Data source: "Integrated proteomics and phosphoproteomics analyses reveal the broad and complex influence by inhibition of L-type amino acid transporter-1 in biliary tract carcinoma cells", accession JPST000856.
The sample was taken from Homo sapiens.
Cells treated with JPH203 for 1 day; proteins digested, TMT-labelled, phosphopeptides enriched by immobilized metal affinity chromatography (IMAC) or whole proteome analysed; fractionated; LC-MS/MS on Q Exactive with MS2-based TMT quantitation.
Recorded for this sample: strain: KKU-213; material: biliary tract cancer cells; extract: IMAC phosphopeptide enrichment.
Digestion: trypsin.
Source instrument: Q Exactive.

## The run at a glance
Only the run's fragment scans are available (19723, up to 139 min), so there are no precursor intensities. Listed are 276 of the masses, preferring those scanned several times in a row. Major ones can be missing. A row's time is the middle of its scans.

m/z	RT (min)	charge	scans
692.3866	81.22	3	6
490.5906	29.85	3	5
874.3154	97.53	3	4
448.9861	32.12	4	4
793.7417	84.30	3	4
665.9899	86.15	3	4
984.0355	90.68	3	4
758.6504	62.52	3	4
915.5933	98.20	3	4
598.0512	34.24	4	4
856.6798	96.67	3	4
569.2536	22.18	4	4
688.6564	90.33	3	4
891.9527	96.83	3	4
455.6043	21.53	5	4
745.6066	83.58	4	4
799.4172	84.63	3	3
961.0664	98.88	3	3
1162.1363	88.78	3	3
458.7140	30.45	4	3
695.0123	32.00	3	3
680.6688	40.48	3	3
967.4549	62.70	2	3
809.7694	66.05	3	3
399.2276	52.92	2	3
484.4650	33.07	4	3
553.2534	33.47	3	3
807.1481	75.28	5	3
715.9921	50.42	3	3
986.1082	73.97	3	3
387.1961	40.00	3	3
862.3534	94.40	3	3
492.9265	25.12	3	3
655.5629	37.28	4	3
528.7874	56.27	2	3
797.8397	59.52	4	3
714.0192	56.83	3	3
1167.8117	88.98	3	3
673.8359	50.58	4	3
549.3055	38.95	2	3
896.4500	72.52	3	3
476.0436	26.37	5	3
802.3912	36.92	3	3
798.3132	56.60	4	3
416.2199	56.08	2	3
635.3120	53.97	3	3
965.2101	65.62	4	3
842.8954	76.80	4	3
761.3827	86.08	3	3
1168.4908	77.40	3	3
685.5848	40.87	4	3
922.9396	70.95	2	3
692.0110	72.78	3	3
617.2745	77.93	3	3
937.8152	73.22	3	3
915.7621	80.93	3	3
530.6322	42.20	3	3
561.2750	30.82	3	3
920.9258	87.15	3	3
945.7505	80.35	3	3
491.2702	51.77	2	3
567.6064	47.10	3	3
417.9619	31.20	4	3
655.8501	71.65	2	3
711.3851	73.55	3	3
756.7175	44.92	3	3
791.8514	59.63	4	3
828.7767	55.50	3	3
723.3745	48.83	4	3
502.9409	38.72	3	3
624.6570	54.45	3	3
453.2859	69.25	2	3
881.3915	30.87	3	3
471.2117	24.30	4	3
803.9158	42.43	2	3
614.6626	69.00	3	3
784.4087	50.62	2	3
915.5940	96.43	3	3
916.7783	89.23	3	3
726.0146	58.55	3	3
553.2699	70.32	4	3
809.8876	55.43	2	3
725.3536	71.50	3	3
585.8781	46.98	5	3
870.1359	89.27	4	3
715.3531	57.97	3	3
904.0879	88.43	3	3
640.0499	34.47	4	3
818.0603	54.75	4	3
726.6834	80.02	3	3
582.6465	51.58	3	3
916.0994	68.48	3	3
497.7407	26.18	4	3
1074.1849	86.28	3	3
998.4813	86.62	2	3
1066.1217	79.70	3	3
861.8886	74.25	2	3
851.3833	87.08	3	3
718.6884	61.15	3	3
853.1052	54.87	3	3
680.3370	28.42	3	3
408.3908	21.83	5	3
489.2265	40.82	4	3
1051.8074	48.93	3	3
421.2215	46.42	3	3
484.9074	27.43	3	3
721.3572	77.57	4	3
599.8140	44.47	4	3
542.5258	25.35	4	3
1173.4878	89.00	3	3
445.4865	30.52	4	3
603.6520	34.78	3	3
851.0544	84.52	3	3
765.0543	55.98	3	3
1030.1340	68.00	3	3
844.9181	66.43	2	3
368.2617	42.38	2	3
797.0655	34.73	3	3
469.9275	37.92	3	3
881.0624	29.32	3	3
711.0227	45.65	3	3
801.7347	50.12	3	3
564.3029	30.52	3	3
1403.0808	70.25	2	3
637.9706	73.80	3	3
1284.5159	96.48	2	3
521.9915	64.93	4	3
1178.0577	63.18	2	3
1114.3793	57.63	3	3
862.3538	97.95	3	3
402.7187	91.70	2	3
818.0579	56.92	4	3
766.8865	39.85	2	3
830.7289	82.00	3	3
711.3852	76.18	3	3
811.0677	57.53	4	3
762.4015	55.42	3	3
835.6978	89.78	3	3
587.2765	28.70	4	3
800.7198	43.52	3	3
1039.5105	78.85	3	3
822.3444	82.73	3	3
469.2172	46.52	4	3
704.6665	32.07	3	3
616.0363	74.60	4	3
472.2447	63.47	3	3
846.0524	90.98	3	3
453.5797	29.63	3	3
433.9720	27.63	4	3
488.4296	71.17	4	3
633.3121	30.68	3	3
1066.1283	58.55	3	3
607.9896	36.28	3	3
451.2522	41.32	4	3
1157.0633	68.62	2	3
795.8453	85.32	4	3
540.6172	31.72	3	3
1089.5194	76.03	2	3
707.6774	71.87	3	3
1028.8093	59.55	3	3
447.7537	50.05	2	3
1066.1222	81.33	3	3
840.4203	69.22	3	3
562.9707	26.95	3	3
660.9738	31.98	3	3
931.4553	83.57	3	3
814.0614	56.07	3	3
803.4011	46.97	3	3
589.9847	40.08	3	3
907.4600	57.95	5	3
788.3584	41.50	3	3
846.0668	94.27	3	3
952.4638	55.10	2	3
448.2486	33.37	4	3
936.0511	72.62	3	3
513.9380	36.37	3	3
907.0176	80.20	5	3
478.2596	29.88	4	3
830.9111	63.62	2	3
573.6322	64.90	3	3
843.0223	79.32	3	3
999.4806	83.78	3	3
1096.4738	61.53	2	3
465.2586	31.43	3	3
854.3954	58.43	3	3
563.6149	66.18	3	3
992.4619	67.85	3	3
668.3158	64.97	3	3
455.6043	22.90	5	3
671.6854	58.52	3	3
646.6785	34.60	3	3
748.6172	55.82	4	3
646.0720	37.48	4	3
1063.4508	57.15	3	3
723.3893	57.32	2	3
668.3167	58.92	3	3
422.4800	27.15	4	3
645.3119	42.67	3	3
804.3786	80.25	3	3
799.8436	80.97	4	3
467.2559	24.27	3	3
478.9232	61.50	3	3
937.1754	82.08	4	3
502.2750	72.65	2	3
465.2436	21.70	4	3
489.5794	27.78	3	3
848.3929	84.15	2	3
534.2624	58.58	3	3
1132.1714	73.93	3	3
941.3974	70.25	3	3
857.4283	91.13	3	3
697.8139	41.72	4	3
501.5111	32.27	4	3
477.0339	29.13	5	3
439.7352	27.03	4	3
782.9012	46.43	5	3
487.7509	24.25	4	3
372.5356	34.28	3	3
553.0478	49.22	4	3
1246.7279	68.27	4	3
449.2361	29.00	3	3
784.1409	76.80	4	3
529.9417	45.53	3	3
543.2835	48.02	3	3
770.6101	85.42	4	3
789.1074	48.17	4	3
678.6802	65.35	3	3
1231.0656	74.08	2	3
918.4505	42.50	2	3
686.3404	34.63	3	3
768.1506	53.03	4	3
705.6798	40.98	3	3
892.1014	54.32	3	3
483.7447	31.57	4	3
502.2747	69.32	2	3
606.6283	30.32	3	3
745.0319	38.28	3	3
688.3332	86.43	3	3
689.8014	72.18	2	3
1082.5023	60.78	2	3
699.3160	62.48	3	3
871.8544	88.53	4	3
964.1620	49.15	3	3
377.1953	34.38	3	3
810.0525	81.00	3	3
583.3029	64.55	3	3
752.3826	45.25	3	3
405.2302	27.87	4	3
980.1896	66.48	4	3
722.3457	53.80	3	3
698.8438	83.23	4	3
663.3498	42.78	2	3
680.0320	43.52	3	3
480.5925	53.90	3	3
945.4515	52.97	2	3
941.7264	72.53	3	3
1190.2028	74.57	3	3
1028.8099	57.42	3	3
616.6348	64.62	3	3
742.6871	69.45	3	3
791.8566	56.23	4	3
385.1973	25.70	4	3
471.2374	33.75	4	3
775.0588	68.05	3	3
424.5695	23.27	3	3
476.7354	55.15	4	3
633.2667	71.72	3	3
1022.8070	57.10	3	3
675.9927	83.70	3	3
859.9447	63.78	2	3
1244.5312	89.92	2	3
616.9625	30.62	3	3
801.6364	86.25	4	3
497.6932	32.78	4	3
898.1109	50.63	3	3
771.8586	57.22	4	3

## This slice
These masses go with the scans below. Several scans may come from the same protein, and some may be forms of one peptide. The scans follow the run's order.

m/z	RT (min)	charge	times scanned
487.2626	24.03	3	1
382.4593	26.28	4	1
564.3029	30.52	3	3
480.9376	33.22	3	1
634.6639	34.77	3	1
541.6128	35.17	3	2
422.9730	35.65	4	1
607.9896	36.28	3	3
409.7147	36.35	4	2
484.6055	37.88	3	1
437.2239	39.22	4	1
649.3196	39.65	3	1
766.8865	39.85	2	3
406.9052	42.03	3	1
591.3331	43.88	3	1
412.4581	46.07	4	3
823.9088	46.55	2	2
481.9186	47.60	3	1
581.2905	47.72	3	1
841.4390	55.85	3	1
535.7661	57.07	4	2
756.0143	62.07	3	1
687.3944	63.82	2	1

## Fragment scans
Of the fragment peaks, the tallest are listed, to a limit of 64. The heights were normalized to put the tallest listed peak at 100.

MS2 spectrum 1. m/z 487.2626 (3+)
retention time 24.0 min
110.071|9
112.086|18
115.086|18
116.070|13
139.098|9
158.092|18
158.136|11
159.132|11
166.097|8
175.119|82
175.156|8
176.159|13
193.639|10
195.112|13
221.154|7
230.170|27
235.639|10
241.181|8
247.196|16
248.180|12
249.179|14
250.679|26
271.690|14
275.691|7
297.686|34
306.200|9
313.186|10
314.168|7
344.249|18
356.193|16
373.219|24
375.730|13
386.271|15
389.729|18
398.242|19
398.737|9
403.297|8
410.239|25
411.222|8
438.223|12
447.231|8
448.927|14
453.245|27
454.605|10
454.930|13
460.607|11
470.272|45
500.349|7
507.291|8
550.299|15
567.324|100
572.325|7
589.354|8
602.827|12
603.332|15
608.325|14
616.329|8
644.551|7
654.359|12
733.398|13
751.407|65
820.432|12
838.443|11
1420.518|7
Rank 1: [+229.1629]-RRS[+79.9663]PSPPPTR
Conf.: 99%
Competing matches: none close
Protein: Serine/arginine repetitive matrix protein 1 (SRRM1, Q8IYB3)
Ions assigned: {"y1+": 175.119, "y3+": 373.219, "y4+": 470.272, "y4++": 235.639, "y5+": 567.324, "y6+": 654.359, "y7+": 751.407, "b1+": 386.271, "b1++": 193.639, "b2++": 271.690, "b5++": 447.231, "y1-NH3+": 158.092, "y3-NH3+": 356.193, "y4-NH3+": 453.245, "y5-NH3+": 550.299, "y7-H2O+": 733.398, "y8-H3PO4+": 820.432, "b3-H3PO4++": 306.200, "b5-H3PO4++": 398.242, "b5-H2O++": 438.223, "precursor-H3PO4+++": 454.605, "PP internal": 195.112, "imm(R-NH3)": 112.086, "whole tag": 230.170}

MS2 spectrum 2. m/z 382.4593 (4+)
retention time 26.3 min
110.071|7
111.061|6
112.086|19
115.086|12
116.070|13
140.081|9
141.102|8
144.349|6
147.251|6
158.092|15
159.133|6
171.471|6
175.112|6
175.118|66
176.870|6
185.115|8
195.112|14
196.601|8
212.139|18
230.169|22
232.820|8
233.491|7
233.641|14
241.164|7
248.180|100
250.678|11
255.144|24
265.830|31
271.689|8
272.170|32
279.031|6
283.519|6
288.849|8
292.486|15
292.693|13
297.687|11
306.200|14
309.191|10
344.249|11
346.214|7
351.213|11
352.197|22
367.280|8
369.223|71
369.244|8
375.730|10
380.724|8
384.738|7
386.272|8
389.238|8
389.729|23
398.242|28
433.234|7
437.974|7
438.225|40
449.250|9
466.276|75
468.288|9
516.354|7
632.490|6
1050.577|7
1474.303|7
Rank 1: [+229.1629]-RRS[+79.9663]PSPAPPPR
Conf.: 98%
Competing matches: none close
Protein: Serine/arginine repetitive matrix protein 1 (SRRM1, Q8IYB3)
Ions assigned: {"y1+": 175.118, "y2+": 272.170, "y3+": 369.223, "y3++": 185.115, "y4+": 466.276, "y4++": 233.641, "b1+": 386.272, "b2++": 271.689, "y1-NH3+": 158.092, "y2-NH3+": 255.144, "y3-H2O+": 351.213, "y3-NH3+": 352.197, "y4-NH3+": 449.250, "b3-H3PO4++": 306.200, "b5-H3PO4++": 398.242, "b5-H2O++": 438.225, "PP internal": 195.112, "imm(R-NH3)": 112.086, "whole tag": 230.169}

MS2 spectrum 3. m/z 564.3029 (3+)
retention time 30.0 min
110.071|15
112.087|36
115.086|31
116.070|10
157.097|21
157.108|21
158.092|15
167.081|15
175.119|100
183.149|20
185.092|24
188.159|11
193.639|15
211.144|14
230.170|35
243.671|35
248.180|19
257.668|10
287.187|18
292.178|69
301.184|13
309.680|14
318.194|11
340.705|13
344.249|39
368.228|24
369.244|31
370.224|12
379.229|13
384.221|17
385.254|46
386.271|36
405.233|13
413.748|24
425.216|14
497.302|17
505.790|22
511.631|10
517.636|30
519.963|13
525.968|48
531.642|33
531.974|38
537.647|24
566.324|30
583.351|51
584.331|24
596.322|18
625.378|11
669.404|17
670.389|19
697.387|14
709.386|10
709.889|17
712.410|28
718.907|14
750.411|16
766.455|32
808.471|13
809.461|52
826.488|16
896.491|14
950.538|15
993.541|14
Rank 1: [+229.1629]-RQS[+79.9663]PSPSTRPIR
Conf.: 98%
Competing matches: none close
Protein: Serine/arginine repetitive matrix protein 1 (SRRM1, Q8IYB3)
Ions assigned: {"y1+": 175.119, "y3+": 385.254, "y7+": 826.488, "y7++": 413.748, "y9++": 505.790, "b1+": 386.271, "b1++": 193.639, "b2++": 257.668, "y1-H2O+": 157.108, "y1-NH3+": 158.092, "y3-NH3+": 368.228, "y5-NH3+": 625.378, "y6-NH3+": 712.410, "y7-H2O+": 808.471, "y7-NH3+": 809.461, "y7-NH3++": 405.233, "y8-NH3+": 896.491, "y9-NH3+": 993.541, "b2-NH3+": 497.302, "b3-H3PO4+": 583.351, "b3-H3PO4++": 292.178, "b4-H3PO4++": 340.705, "b5-H3PO4++": 384.221, "precursor-H3PO4+++": 531.642, "PS-CO internal": 157.097, "PS-H2O internal": 167.081, "PI-CO internal": 183.149, "PS internal": 185.092, "PI internal": 211.144, "imm(R-NH3)": 112.087, "whole tag": 230.170, "precursor-H3PO4+++ isotope": 531.974}

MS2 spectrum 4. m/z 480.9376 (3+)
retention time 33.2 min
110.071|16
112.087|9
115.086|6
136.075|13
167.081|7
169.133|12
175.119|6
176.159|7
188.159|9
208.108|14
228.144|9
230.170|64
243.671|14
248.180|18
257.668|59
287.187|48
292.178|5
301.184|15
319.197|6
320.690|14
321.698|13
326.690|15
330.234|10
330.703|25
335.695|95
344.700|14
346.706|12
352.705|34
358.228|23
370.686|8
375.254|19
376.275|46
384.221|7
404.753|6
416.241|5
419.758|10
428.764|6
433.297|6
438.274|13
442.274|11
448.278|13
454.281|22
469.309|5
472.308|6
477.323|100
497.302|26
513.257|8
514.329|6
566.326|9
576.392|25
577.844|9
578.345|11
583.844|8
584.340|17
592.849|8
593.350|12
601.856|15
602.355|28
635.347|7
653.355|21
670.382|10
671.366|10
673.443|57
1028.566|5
Rank 1: [+229.1629]-QRSS[+79.9663]PVTK[+229.1629]
Conf.: 90%
Competing matches: [+229.1629]-QRS[+79.9663]SPVTK[+229.1629], 5%
The peaks do not settle the modification site.
Protein: Serine/arginine repetitive matrix protein 1 (SRRM1, Q8IYB3)
Ions assigned for the first candidate: {"y1+": 376.275, "y2+": 477.323, "y3+": 576.392, "y4+": 673.443, "b1+": 358.228, "b2+": 514.329, "b2++": 257.668, "b3++": 301.184, "b2-NH3+": 497.302, "b3-NH3+": 584.340, "b3-H2O++": 292.178, "b4-H3PO4+": 670.382, "b4-H3PO4++": 335.695, "b5-H3PO4++": 384.221, "a1+": 330.234, "precursor-H3PO4+++": 448.278, "imm(R-NH3)": 112.087, "whole tag": 230.170}

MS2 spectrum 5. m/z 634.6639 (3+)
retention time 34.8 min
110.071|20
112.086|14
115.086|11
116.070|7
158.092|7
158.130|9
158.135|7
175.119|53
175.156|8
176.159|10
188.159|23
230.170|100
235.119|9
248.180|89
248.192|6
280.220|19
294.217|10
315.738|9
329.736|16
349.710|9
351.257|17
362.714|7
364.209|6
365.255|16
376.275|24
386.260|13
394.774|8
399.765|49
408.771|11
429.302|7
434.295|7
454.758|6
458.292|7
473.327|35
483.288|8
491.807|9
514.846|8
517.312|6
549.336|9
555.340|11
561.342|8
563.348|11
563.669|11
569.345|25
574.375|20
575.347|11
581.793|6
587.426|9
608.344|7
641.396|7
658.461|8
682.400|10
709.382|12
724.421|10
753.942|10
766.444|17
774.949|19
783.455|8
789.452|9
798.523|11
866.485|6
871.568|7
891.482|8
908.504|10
Rank 1: [+229.1629]-K[+229.1629]AAS[+79.9663]PSPQS[+79.9663]VRR
Conf.: 90%
Competing matches: [+229.1629]-K[+229.1629]AAS[+79.9663]PS[+79.9663]PQSVRR, 5%
The peaks do not settle the modification site.
Protein: Serine/arginine repetitive matrix protein 1 (SRRM1, Q8IYB3)
Ions assigned for the first candidate: {"y1+": 175.119, "b1+": 587.426, "b1++": 294.217, "b2+": 658.461, "b2++": 329.736, "b3++": 365.255, "y1-NH3+": 158.092, "y6-H3PO4+": 724.421, "y6-H3PO4++": 362.714, "y8-H3PO4+": 908.504, "y8-H3PO4++": 454.758, "b4-H3PO4+": 798.523, "b4-H3PO4++": 399.765, "b6-H3PO4++": 491.807, "imm(R-NH3)": 112.086, "whole tag": 230.170}

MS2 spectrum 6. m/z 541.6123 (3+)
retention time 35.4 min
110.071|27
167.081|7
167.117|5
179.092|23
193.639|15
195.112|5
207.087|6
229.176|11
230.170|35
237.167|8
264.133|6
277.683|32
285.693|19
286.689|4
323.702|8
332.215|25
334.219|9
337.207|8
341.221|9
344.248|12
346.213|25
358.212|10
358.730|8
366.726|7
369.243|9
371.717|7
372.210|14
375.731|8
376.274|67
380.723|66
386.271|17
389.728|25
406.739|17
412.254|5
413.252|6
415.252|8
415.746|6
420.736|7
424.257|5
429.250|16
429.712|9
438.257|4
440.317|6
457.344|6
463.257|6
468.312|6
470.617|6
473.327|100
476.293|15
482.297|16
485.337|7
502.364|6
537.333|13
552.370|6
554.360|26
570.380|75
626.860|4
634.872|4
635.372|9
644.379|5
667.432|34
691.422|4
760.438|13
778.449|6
Rank 1: [+229.1629]-RVS[+79.9663]HS[+79.9663]PPPK[+229.1629]
Conf.: 99%
Competing matches: none close
Protein: Serine/arginine repetitive matrix protein 1 (SRRM1, Q8IYB3)
Ions assigned: {"y1+": 376.274, "y2+": 473.327, "y2++": 237.167, "y3+": 570.380, "y3++": 285.693, "y4+": 667.432, "y4++": 334.219, "b1+": 386.271, "b1++": 193.639, "b2+": 485.337, "y3-H2O+": 552.370, "b2-NH3+": 468.312, "b3-H3PO4+": 554.360, "b3-H3PO4++": 277.683, "b4-H3PO4+": 691.422, "b4-H3PO4++": 346.213, "b5-H3PO4++": 429.712, "a2+": 457.344, "PP-CO internal": 167.117, "PP internal": 195.112, "imm(H)": 110.071, "whole tag": 230.170}

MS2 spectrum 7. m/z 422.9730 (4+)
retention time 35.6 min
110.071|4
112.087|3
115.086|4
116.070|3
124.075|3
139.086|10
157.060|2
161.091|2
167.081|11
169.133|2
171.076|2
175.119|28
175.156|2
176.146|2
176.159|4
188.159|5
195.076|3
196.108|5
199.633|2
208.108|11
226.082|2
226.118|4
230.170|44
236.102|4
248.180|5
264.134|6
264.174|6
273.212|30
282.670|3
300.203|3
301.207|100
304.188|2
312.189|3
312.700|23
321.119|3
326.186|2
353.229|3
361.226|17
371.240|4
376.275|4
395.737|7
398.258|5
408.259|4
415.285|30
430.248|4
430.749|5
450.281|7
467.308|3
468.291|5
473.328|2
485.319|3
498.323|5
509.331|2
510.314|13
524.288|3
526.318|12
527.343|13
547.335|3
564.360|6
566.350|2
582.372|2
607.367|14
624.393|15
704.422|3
Rank 1: [+229.1629]-APQTSSS[+79.9663]PPPVRR
Conf.: 90%
Competing matches: none close
Protein: Serine/arginine repetitive matrix protein 1 (SRRM1, Q8IYB3)
Ions assigned: {"y1+": 175.119, "y4+": 527.343, "y4++": 264.174, "y5+": 624.393, "y5++": 312.700, "y6++": 361.226, "b1+": 301.207, "b2+": 398.258, "b3+": 526.318, "y4-H2O+": 509.331, "y4-NH3+": 510.314, "y5-NH3+": 607.367, "y5-NH3++": 304.188, "y6-NH3+": 704.422, "y7-H3PO4++": 395.737, "a1+": 273.212, "a3+": 498.323, "PQ internal": 226.118, "PVR internal": 353.229, "PPVR internal": 450.281, "PPPVR internal": 547.335, "imm(R-NH3)": 112.087, "whole tag": 230.170}

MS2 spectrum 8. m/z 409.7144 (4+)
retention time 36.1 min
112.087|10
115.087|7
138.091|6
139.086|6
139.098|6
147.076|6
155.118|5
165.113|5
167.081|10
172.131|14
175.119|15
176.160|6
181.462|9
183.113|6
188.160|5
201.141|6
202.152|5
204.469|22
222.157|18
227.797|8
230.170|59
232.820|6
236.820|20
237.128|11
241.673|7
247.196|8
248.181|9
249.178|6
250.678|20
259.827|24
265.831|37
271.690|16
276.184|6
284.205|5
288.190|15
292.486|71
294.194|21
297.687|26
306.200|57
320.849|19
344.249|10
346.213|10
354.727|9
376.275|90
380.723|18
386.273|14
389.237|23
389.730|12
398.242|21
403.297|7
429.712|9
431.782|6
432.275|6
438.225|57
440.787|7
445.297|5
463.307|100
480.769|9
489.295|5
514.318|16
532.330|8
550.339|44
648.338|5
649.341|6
Rank 1: [+229.1629]-RRS[+79.9663]PS[+79.9663]LSSK[+229.1629]
Conf.: 98%
Competing matches: none close
Protein: Serine/arginine repetitive matrix protein 1 (SRRM1, Q8IYB3)
Ions assigned: {"y1+": 376.275, "y2+": 463.307, "y3+": 550.339, "b1+": 386.273, "b2++": 271.690, "b2+++": 181.462, "b3+++": 237.128, "y2-H2O+": 445.297, "y3-H2O+": 532.330, "b3-H3PO4++": 306.200, "b4-H3PO4++": 354.727, "b5-H3PO4++": 438.225, "imm(R-NH3)": 112.087, "whole tag": 230.170}

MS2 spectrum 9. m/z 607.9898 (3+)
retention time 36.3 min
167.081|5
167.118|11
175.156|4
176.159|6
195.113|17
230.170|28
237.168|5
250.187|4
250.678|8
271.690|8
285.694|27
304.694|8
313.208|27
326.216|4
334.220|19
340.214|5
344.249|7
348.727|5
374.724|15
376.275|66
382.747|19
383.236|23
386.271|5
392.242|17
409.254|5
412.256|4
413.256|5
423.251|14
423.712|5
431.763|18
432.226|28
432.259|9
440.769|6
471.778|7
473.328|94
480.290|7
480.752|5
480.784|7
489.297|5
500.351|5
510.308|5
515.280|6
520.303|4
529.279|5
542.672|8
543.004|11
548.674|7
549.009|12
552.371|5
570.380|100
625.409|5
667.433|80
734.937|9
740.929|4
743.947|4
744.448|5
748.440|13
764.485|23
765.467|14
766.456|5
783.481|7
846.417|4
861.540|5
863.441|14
Rank 1: [+229.1629]-RRT[+79.9663]AS[+79.9663]PPPPPK[+229.1629]
Conf.: 99%
Competing matches: none close
Protein: Serine/arginine repetitive matrix protein 1 (SRRM1, Q8IYB3)
Ions assigned: {"y1+": 376.275, "y2+": 473.328, "y2++": 237.168, "y3+": 570.380, "y3++": 285.694, "y4+": 667.433, "y4++": 334.220, "y5+": 764.485, "y5++": 382.747, "y6+": 861.540, "b1+": 386.271, "b2++": 271.690, "y3-H2O+": 552.371, "b3-H3PO4+": 625.409, "b3-H3PO4++": 313.208, "b4-H3PO4++": 348.727, "b5-H3PO4+": 863.441, "b5-H3PO4++": 432.226, "b6-H3PO4++": 480.752, "b7-H3PO4++": 529.279, "PP-CO internal": 167.118, "PP internal": 195.113, "whole tag": 230.170}

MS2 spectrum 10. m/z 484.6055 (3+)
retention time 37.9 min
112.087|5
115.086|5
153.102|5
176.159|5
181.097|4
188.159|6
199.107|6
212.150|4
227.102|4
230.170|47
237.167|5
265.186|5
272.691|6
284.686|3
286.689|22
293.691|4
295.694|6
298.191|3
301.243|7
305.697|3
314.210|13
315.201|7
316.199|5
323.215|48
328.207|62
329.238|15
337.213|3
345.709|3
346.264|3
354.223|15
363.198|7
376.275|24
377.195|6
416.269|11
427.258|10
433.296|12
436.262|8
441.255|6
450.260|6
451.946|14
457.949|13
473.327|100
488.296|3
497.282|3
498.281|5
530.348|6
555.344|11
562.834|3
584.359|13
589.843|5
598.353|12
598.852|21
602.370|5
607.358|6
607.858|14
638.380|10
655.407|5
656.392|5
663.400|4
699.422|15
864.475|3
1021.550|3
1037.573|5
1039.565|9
Rank 1: [+229.1629]-VSRT[+79.9663]PEPK[+229.1629]
Conf.: 99%
Competing matches: none close
Protein: Serine/arginine repetitive matrix protein 1 (SRRM1, Q8IYB3)
Ions assigned: {"y1+": 376.275, "y2+": 473.327, "y2++": 237.167, "y3+": 602.370, "y4+": 699.422, "b1+": 329.238, "b2+": 416.269, "b3++": 286.689, "b4++": 377.195, "y3-H2O+": 584.359, "b3-NH3+": 555.344, "b4-H3PO4+": 655.407, "b4-H3PO4++": 328.207, "b6-H3PO4++": 441.255, "a1+": 301.243, "precursor-H3PO4+++": 451.946, "PE-CO internal": 199.107, "PE internal": 227.102, "imm(R-NH3)": 112.087, "whole tag": 230.170}

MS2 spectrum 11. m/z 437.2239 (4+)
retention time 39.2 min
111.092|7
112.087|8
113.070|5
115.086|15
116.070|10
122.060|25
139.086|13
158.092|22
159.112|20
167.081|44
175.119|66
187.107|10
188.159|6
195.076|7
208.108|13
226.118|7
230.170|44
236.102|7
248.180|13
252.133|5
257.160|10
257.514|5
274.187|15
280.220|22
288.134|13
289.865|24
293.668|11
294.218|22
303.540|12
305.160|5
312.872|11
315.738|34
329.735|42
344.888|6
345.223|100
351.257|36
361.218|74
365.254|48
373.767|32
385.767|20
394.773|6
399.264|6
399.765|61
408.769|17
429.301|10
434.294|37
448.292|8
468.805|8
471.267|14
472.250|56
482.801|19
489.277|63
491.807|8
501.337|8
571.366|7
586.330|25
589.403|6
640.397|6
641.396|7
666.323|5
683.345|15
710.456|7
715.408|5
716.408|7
Compared with scan 5, the neutral mass is about 156.10 Da lighter. Recurring here: that scan's b1++, b2++, b3++ and y1+.
Rank 1: [+229.1629]-K[+229.1629]AAS[+79.9663]PS[+79.9663]PQSVR
Conf.: 99%
Competing matches: none close
Protein: Serine/arginine repetitive matrix protein 1 (SRRM1, Q8IYB3)
Ions assigned: {"y1+": 175.119, "y2+": 274.187, "y3+": 361.218, "y4+": 489.277, "y5+": 586.330, "y5++": 293.668, "b1++": 294.218, "b2++": 329.735, "b3++": 365.254, "y1-NH3+": 158.092, "y2-NH3+": 257.160, "y4-H2O+": 471.267, "y4-NH3+": 472.250, "b4-H3PO4++": 399.765, "b5-H3PO4++": 448.292, "SV-CO internal": 159.112, "SV internal": 187.107, "PQ internal": 226.118, "imm(R-NH3)": 112.087, "whole tag": 230.170}

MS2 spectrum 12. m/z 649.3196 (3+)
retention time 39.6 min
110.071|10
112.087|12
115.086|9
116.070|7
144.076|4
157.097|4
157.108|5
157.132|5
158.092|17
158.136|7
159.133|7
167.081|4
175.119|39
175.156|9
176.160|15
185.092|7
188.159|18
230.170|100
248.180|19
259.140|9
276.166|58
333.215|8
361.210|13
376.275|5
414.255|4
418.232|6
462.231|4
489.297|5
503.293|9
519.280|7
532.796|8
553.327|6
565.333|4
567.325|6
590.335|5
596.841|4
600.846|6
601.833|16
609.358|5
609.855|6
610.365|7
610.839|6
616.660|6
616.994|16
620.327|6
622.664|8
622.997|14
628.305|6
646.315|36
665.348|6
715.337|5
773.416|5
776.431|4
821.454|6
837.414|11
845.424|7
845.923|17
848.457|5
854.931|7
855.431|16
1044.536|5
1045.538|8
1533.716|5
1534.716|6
Rank 1: [+229.1629]-MGTEK[+229.1629]QS[+79.9663]PSGETR
Conf.: 99%
Competing matches: none close
Protein: Zinc finger protein 2 (ZNF2, Q9BSG1)
Ions assigned: {"y1+": 175.119, "y2+": 276.166, "y4+": 462.231, "y6+": 646.315, "b1+": 361.210, "b2+": 418.232, "b3+": 519.280, "b5++": 503.293, "b6++": 567.325, "y1-H2O+": 157.108, "y1-NH3+": 158.092, "y2-NH3+": 259.140, "y6-H2O+": 628.305, "y7-H3PO4+": 715.337, "y10-H3PO4++": 665.348, "b7-H3PO4++": 601.833, "a1+": 333.215, "precursor-H3PO4+++": 616.660, "imm(R-NH3)": 112.087, "whole tag": 230.170}

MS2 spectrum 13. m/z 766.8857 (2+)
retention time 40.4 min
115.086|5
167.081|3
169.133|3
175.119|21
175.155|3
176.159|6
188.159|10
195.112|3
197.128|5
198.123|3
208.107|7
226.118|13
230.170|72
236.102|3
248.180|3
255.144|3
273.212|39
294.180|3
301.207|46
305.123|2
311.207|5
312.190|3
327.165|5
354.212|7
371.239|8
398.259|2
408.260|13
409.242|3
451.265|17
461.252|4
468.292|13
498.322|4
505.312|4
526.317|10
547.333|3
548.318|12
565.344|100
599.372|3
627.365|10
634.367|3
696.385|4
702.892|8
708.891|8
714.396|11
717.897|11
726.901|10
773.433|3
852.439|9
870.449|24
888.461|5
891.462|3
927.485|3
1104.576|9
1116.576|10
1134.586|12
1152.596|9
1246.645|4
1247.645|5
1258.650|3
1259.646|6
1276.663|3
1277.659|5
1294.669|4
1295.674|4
Relative to scan 7, this peptide measures about 156.11 Da lighter. Recurring here: scan 7's b1+, b2+, b3+ and y1+. Moved by the same mass: that scan's y4+ to 371.239 (y3+ here), y5+ to 468.292 (y4+ here).
Rank 1: [+229.1629]-APQTSSS[+79.9663]PPPVR
Conf.: 95%
Competing matches: none close
Protein: Serine/arginine repetitive matrix protein 1 (SRRM1, Q8IYB3)
Ions assigned: {"y1+": 175.119, "y3+": 371.239, "y4+": 468.292, "y5+": 565.344, "b1+": 301.207, "b2+": 398.259, "b3+": 526.317, "b4+": 627.365, "b5+": 714.396, "y3-NH3+": 354.212, "y4-NH3+": 451.265, "y5-NH3+": 548.318, "y6-H3PO4+": 634.367, "y11-H3PO4+": 1134.586, "b5-H2O+": 696.385, "b7-H3PO4+": 870.449, "a1+": 273.212, "a3+": 498.322, "a4+": 599.372, "precursor-H3PO4++": 717.897, "PV-CO internal": 169.133, "PP internal": 195.112, "PV internal": 197.128, "PQ-CO internal": 198.123, "PQ internal": 226.118, "PPV internal": 294.180, "PQT internal": 327.165, "whole tag": 230.170}

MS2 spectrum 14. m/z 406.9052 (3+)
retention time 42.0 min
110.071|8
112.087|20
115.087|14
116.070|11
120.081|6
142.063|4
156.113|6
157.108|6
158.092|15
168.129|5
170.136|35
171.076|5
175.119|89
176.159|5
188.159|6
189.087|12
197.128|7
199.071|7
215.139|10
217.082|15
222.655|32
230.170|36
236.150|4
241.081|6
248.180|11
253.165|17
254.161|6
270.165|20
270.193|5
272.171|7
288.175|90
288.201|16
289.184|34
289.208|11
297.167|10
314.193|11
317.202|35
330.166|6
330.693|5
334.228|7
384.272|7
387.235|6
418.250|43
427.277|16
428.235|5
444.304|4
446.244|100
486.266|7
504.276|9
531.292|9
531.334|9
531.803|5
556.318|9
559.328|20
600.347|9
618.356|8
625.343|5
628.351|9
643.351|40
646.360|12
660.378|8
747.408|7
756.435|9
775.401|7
Rank 1: [+229.1629]-SEISELRR
Conf.: 85%
Competing matches: none close
Ions assigned: {"y1+": 175.119, "y3+": 444.304, "y3++": 222.655, "y5+": 660.378, "y5++": 330.693, "y6++": 387.235, "b1+": 317.202, "b2+": 446.244, "b3+": 559.328, "b4+": 646.360, "b5+": 775.401, "y1-H2O+": 157.108, "y1-NH3+": 158.092, "y2-NH3+": 314.193, "y3-NH3+": 427.277, "y4-NH3+": 556.318, "y5-NH3+": 643.351, "y6-NH3+": 756.435, "b2-H2O+": 428.235, "b4-H2O+": 628.351, "a1+": 289.208, "a2+": 418.250, "a3+": 531.334, "a5+": 747.408, "SE-CO internal": 189.087, "SE-H2O internal": 199.071, "SE internal": 217.082, "LR internal": 270.193, "EIS internal": 330.166, "SELR internal": 486.266, "imm(R-NH3)": 112.087, "whole tag": 230.170}

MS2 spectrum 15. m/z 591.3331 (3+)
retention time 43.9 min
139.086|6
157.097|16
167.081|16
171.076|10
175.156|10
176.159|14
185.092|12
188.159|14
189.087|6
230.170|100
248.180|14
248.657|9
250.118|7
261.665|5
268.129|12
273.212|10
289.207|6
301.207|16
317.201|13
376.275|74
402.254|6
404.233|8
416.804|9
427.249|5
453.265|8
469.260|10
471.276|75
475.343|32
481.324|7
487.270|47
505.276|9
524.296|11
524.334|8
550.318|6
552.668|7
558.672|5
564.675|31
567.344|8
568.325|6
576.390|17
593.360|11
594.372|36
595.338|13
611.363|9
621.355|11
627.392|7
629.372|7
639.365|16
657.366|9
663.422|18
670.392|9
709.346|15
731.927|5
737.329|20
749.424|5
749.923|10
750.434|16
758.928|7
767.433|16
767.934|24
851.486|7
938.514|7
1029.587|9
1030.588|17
Rank 1: [+229.1629]-SST[+79.9663]PEEVK[+229.1629]K[+229.1629]
Conf.: 95%
Competing matches: none close
Protein: Cofilin-1 (CFL1, P23528)
Ions assigned: {"y1+": 376.275, "y3++": 416.804, "y4++": 481.324, "y6++": 594.372, "b1+": 317.201, "b2+": 404.233, "b3-H3PO4+": 487.270, "a1+": 289.207, "precursor-H3PO4+++": 558.672, "whole tag": 230.170}

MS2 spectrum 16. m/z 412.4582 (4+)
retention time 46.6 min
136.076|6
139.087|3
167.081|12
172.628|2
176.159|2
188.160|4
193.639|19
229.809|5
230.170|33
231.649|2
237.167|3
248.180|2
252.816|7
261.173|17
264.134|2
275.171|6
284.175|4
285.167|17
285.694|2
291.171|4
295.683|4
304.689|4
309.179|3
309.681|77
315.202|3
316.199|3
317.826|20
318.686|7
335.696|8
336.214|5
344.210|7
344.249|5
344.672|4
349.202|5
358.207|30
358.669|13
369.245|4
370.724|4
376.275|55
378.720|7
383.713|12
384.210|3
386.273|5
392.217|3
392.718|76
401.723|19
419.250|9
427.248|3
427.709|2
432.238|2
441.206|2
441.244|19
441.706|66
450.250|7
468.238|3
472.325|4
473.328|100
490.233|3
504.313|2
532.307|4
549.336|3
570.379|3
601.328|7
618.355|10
Rank 1: [+229.1629]-RYS[+79.9663]PS[+79.9663]PPPK[+229.1629]
Conf.: 99%
Competing matches: none close
Protein: Serine/arginine repetitive matrix protein 1 (SRRM1, Q8IYB3)
Ions assigned: {"y1+": 376.275, "y2+": 473.328, "y2++": 237.167, "y3+": 570.379, "y3++": 285.694, "b1+": 386.273, "b1++": 193.639, "b2+": 549.336, "b2++": 275.171, "b3++": 358.669, "b2-NH3+": 532.307, "b3-H3PO4+": 618.355, "b3-H3PO4++": 309.681, "b4-H3PO4++": 358.207, "b5-H3PO4++": 441.706, "b6-H3PO4++": 490.233, "imm(Y)": 136.076, "whole tag": 230.170}

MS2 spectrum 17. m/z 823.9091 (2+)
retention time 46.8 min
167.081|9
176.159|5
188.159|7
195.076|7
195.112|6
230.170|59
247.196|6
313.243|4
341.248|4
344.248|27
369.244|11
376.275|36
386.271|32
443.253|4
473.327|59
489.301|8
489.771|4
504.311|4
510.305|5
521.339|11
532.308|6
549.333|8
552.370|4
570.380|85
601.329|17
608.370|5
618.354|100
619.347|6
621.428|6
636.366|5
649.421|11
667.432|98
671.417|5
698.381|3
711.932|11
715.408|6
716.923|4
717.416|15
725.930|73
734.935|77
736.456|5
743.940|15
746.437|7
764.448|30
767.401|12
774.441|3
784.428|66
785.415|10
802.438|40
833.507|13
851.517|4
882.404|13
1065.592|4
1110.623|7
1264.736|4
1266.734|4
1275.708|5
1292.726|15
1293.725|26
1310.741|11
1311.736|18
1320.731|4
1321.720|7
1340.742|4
Same neutral mass as scan 16, in a different charge state and at about the same time. Recurring here: scan 16's b1+, b2+, y1+, y2+ and y3+.
Rank 1: [+229.1629]-RYS[+79.9663]PS[+79.9663]PPPK[+229.1629]
Conf.: 99%
Competing matches: none close
Protein: Serine/arginine repetitive matrix protein 1 (SRRM1, Q8IYB3)
Ions assigned: {"y1+": 376.275, "y2+": 473.327, "y3+": 570.380, "y4+": 667.432, "b1+": 386.271, "b2+": 549.333, "y3-H2O+": 552.370, "y4-H2O+": 649.421, "y5-H3PO4+": 736.456, "y6-H3PO4+": 833.507, "b2-NH3+": 532.308, "b3-H3PO4+": 618.354, "b4-H3PO4+": 715.408, "b5-H3PO4+": 882.404, "a2+": 521.339, "PP internal": 195.112, "whole tag": 230.170}

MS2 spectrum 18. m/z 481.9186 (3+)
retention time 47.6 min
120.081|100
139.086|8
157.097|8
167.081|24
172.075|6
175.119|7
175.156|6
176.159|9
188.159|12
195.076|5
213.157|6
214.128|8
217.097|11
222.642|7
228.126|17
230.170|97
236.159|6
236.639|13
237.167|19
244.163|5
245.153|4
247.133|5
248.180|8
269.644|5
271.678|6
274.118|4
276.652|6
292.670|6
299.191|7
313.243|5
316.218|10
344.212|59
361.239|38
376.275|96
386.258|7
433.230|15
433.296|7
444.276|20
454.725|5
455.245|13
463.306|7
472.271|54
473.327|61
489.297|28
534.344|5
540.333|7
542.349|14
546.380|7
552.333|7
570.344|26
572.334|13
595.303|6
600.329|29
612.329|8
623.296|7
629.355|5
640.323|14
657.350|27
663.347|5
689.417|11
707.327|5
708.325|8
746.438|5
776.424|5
Rank 1: [+229.1629]-NQQGFS[+79.9663]PK[+229.1629]
Conf.: 99%
Competing matches: none close
Protein: Kinesin-like protein KIF15 (KIF15, Q9NS87)
Ions assigned: {"y1+": 376.275, "y2+": 473.327, "y2++": 237.167, "y3+": 640.323, "b1+": 344.212, "b2+": 472.271, "b3+": 600.329, "b4+": 657.350, "y3-H3PO4+": 542.349, "y3-NH3+": 623.296, "y3-H3PO4++": 271.678, "y4-H3PO4+": 689.417, "y5-H3PO4+": 746.438, "b2-NH3+": 455.245, "a1+": 316.218, "a2+": 444.276, "a3+": 572.334, "a4+": 629.355, "imm(F)": 120.081, "whole tag": 230.170}

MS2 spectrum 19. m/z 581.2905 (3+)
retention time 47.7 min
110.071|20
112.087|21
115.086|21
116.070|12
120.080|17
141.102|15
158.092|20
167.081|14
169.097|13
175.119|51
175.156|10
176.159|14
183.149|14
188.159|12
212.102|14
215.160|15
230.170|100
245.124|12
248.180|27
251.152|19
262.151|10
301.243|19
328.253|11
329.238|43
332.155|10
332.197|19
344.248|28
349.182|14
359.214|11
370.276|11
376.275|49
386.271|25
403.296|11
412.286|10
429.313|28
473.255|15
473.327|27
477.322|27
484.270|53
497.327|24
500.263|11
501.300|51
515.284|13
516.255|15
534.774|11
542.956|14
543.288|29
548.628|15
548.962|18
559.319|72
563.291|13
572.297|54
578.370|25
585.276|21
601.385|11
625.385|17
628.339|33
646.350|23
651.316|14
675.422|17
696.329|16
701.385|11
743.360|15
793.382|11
Rank 1: [+229.1629]-RDPFRDS[+79.9663]PLSSR
Conf.: 99%
Competing matches: none close
Protein: Heat shock protein beta-8 (HSPB8, Q9UJY1)
Ions assigned: {"y1+": 175.119, "y2+": 262.151, "y3+": 349.182, "y5+": 559.319, "b1+": 386.271, "b2+": 501.300, "b2++": 251.152, "y1-NH3+": 158.092, "y2-NH3+": 245.124, "y3-NH3+": 332.155, "y6-H3PO4+": 628.339, "y7-H3PO4+": 743.360, "y10-H3PO4++": 572.297, "b2-NH3+": 484.270, "b6-NH3++": 500.263, "b7-H3PO4++": 543.288, "precursor-H3PO4+++": 548.628, "DPFR internal": 516.255, "imm(R-NH3)": 112.087, "imm(F)": 120.080, "whole tag": 230.170, "precursor-H3PO4+++ isotope": 548.962}

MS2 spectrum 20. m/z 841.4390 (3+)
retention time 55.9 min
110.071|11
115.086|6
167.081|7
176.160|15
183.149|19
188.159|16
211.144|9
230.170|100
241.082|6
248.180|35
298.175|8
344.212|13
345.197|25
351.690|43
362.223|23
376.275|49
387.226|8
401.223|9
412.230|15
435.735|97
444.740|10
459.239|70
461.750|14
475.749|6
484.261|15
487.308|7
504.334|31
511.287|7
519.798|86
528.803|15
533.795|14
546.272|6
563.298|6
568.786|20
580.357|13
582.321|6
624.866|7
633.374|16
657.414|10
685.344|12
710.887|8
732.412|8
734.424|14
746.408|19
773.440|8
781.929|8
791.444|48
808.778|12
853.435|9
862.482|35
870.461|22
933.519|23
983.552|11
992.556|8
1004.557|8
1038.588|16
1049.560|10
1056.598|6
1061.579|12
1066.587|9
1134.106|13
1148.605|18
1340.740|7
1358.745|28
Rank 1: [+229.1629]-NN[+0.9840]S[+79.9663]RVSPVPLSGAAAGTEQK[+229.1629]
Conf.: 75%
Competing matches: [+229.1629]-N[+0.9840]NS[+79.9663]RVSPVPLSGAAAGTEQK[+229.1629], 15%
Protein: Zinc finger protein 462 (ZNF462, Q96JM2)
Ions assigned for the first candidate: {"y1+": 376.275, "y2+": 504.334, "y3+": 633.374, "y4+": 734.424, "y5+": 791.444, "y6+": 862.482, "y7+": 933.519, "y8+": 1004.557, "y9+": 1061.579, "y10+": 1148.605, "y12+": 1358.745, "b1+": 344.212, "b2+": 459.239, "y2-NH3+": 487.308, "y5-H2O+": 773.440, "y12-H2O+": 1340.740, "y18-H3PO4++": 983.552, "b6-H3PO4+": 870.461, "b6-H3PO4++": 435.735, "b7-H3PO4++": 484.261, "b8-H3PO4+": 1066.587, "b8-H3PO4++": 533.795, "b9-H3PO4++": 582.321, "b12-H3PO4++": 710.887, "b13-H3PO4++": 746.408, "b14-H3PO4++": 781.929, "precursor-H3PO4+++": 808.778, "PL-CO internal": 183.149, "PL internal": 211.144, "PLS internal": 298.175, "whole tag": 230.170}

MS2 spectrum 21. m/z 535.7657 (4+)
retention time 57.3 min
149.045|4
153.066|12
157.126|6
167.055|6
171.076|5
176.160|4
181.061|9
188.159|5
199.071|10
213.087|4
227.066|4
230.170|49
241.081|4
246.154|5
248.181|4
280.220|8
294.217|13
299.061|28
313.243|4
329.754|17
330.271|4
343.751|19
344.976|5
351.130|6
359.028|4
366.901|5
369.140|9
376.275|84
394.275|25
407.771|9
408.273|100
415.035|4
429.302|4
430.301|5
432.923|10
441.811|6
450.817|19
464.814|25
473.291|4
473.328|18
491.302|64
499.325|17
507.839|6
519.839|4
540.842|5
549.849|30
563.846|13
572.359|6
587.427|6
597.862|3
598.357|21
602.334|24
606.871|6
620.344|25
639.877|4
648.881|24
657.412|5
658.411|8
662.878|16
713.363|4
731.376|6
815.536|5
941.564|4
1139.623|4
Rank 1: [+229.1629]-K[+229.1629]VELS[+79.9663]ES[+79.9663]EEDK[+229.1629]
Conf.: 99%
Competing matches: none close
Protein: Serine/arginine repetitive matrix protein 1 (SRRM1, Q8IYB3)
Ions assigned: {"y1+": 376.275, "y2+": 491.302, "y2++": 246.154, "y3+": 620.344, "b1+": 587.427, "b1++": 294.217, "b2++": 343.751, "b3+": 815.536, "b3++": 408.273, "b4++": 464.814, "y2-H2O+": 473.291, "y3-H2O+": 602.334, "y4-H2O+": 731.376, "b5-H3PO4++": 499.325, "b6-H3PO4++": 563.846, "whole tag": 230.170}

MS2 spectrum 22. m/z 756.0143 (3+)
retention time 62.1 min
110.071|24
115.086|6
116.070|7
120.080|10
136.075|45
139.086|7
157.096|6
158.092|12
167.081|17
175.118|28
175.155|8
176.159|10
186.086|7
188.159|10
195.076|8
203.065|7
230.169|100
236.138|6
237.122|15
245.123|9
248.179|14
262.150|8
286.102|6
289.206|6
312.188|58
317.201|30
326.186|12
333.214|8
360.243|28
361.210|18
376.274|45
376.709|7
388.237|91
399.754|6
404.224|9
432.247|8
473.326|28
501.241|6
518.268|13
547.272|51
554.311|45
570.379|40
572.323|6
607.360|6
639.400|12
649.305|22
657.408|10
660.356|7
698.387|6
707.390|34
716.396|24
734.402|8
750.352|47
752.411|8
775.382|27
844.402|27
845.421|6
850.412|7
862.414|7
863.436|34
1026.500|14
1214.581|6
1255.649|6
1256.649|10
Rank 1: [+229.1629]-SAPS[+79.9663]PTSNSTYLTMNAASR with an M+1 precursor
Conf.: 65%
Competing matches: [+229.1629]-SAPSPT[+79.9663]SN[+0.9840]STYLTMNAASR, 20%; [+229.1629]-SAPSPT[+79.9663]SNSTYLTMNAASR with an M+1 precursor, 15%
Protein: Zinc finger protein 462 (ZNF462, Q96JM2)
Ions assigned for the first candidate: {"y1+": 175.118, "y2+": 262.150, "y4+": 404.224, "y5+": 518.268, "y6+": 649.305, "y7+": 750.352, "y8+": 863.436, "y9+": 1026.500, "y11+": 1214.581, "b1+": 317.201, "b2+": 388.237, "y1-NH3+": 158.092, "y2-NH3+": 245.123, "y5-NH3+": 501.241, "y8-H2O+": 845.421, "b4-H3PO4+": 554.311, "b6-H3PO4+": 752.411, "a1+": 289.206, "a2+": 360.243, "imm(Y)": 136.075, "whole tag": 230.169}

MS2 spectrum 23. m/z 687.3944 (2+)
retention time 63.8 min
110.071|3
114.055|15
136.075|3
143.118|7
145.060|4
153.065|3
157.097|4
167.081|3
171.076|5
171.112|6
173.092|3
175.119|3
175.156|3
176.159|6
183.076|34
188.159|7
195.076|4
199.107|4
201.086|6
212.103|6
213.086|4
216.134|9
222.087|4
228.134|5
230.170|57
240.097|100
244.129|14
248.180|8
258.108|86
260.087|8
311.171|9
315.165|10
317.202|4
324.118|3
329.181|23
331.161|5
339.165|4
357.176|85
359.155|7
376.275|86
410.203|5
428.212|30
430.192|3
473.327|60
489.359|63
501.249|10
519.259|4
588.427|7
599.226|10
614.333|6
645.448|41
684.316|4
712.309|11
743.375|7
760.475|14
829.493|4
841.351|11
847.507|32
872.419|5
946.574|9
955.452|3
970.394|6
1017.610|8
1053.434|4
Rank 1: [+42.0106]-ASGVAVSDGVIK[+229.1629]
Conf.: 99%
Competing matches: none close
Protein: Cofilin-1 (CFL1, P23528)
Ions assigned: {"y1+": 376.275, "y2+": 489.359, "y3+": 588.427, "y4+": 645.448, "y5+": 760.475, "y6+": 847.507, "y7+": 946.574, "y8+": 1017.610, "b1+": 114.055, "b2+": 201.086, "b3+": 258.108, "b4+": 357.176, "b5+": 428.212, "y6-H2O+": 829.493, "b2-H2O+": 183.076, "b3-H2O+": 240.097, "b4-H2O+": 339.165, "b5-H2O+": 410.203, "a2+": 173.092, "a4+": 329.181, "VA-CO internal": 143.118, "SG internal": 145.060, "GV internal": 157.097, "VA internal": 171.112, "GVA internal": 228.134, "SGV internal": 244.129, "SDG internal": 260.087, "SGVA internal": 315.165, "VSDG internal": 359.155, "whole tag": 230.170}

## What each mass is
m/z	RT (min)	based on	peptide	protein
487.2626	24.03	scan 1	[+229.1629]-RRS[+79.9663]PSPPPTR	SRRM1
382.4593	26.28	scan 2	[+229.1629]-RRS[+79.9663]PSPAPPPR	SRRM1
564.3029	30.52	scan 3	[+229.1629]-RQS[+79.9663]PSPSTRPIR	SRRM1
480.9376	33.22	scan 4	[+229.1629]-QRSS[+79.9663]PVTK[+229.1629] (site uncertain)	SRRM1
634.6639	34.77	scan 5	[+229.1629]-K[+229.1629]AAS[+79.9663]PSPQS[+79.9663]VRR (site uncertain)	SRRM1
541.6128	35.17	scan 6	[+229.1629]-RVS[+79.9663]HS[+79.9663]PPPK[+229.1629]	SRRM1
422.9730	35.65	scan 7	[+229.1629]-APQTSSS[+79.9663]PPPVRR	SRRM1
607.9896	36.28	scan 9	[+229.1629]-RRT[+79.9663]AS[+79.9663]PPPPPK[+229.1629]	SRRM1
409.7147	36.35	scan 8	[+229.1629]-RRS[+79.9663]PS[+79.9663]LSSK[+229.1629]	SRRM1
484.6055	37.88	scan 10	[+229.1629]-VSRT[+79.9663]PEPK[+229.1629]	SRRM1
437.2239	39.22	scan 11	[+229.1629]-K[+229.1629]AAS[+79.9663]PS[+79.9663]PQSVR	SRRM1
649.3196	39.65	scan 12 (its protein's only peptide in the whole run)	[+229.1629]-MGTEK[+229.1629]QS[+79.9663]PSGETR	ZNF2 (rests on one peptide)
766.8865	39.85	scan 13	[+229.1629]-APQTSSS[+79.9663]PPPVR	SRRM1
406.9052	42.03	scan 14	[+229.1629]-SEISELRR	-
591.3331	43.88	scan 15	[+229.1629]-SST[+79.9663]PEEVK[+229.1629]K[+229.1629]	CFL1
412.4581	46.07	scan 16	[+229.1629]-RYS[+79.9663]PS[+79.9663]PPPK[+229.1629]	SRRM1
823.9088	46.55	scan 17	[+229.1629]-RYS[+79.9663]PS[+79.9663]PPPK[+229.1629]	SRRM1
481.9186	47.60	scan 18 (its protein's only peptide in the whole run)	[+229.1629]-NQQGFS[+79.9663]PK[+229.1629]	KIF15 (rests on one peptide)
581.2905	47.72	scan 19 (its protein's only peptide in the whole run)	[+229.1629]-RDPFRDS[+79.9663]PLSSR	HSPB8 (rests on one peptide)
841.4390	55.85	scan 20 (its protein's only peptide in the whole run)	[+229.1629]-NN[+0.9840]S[+79.9663]RVSPVPLSGAAAGTEQK[+229.1629] (uncertain)	ZNF462 (rests on one peptide)
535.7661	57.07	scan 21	[+229.1629]-K[+229.1629]VELS[+79.9663]ES[+79.9663]EEDK[+229.1629]	SRRM1
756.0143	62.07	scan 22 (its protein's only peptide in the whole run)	[+229.1629]-SAPS[+79.9663]PTSNSTYLTMNAASR with an M+1 precursor (modification uncertain)	ZNF462 (rests on one peptide)
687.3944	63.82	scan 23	[+42.0106]-ASGVAVSDGVIK[+229.1629]	CFL1

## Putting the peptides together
- Scans 1, 2, 3, 4, 5, 6, 7, 8, 9, 10, 11, 13, 16, 17 and 21: 14 peptides of Serine/arginine repetitive matrix protein 1 (SRRM1, Q8IYB3). These scans cover residues 459-469, 547-556, 558-568, 603-622, 634-659, 690-702, 711-722, 724-731 and 735-746 of its 904 residues.
- Scans 15 and 23: 2 peptides of Cofilin-1 (CFL1, P23528). These scans cover residues 2-13 and 23-31 of its 166 residues.
- Scans 20 and 22: 2 peptides of Zinc finger protein 462 (ZNF462, Q96JM2). These scans cover residues 292-310 and 2167-2186 of its 2506 residues.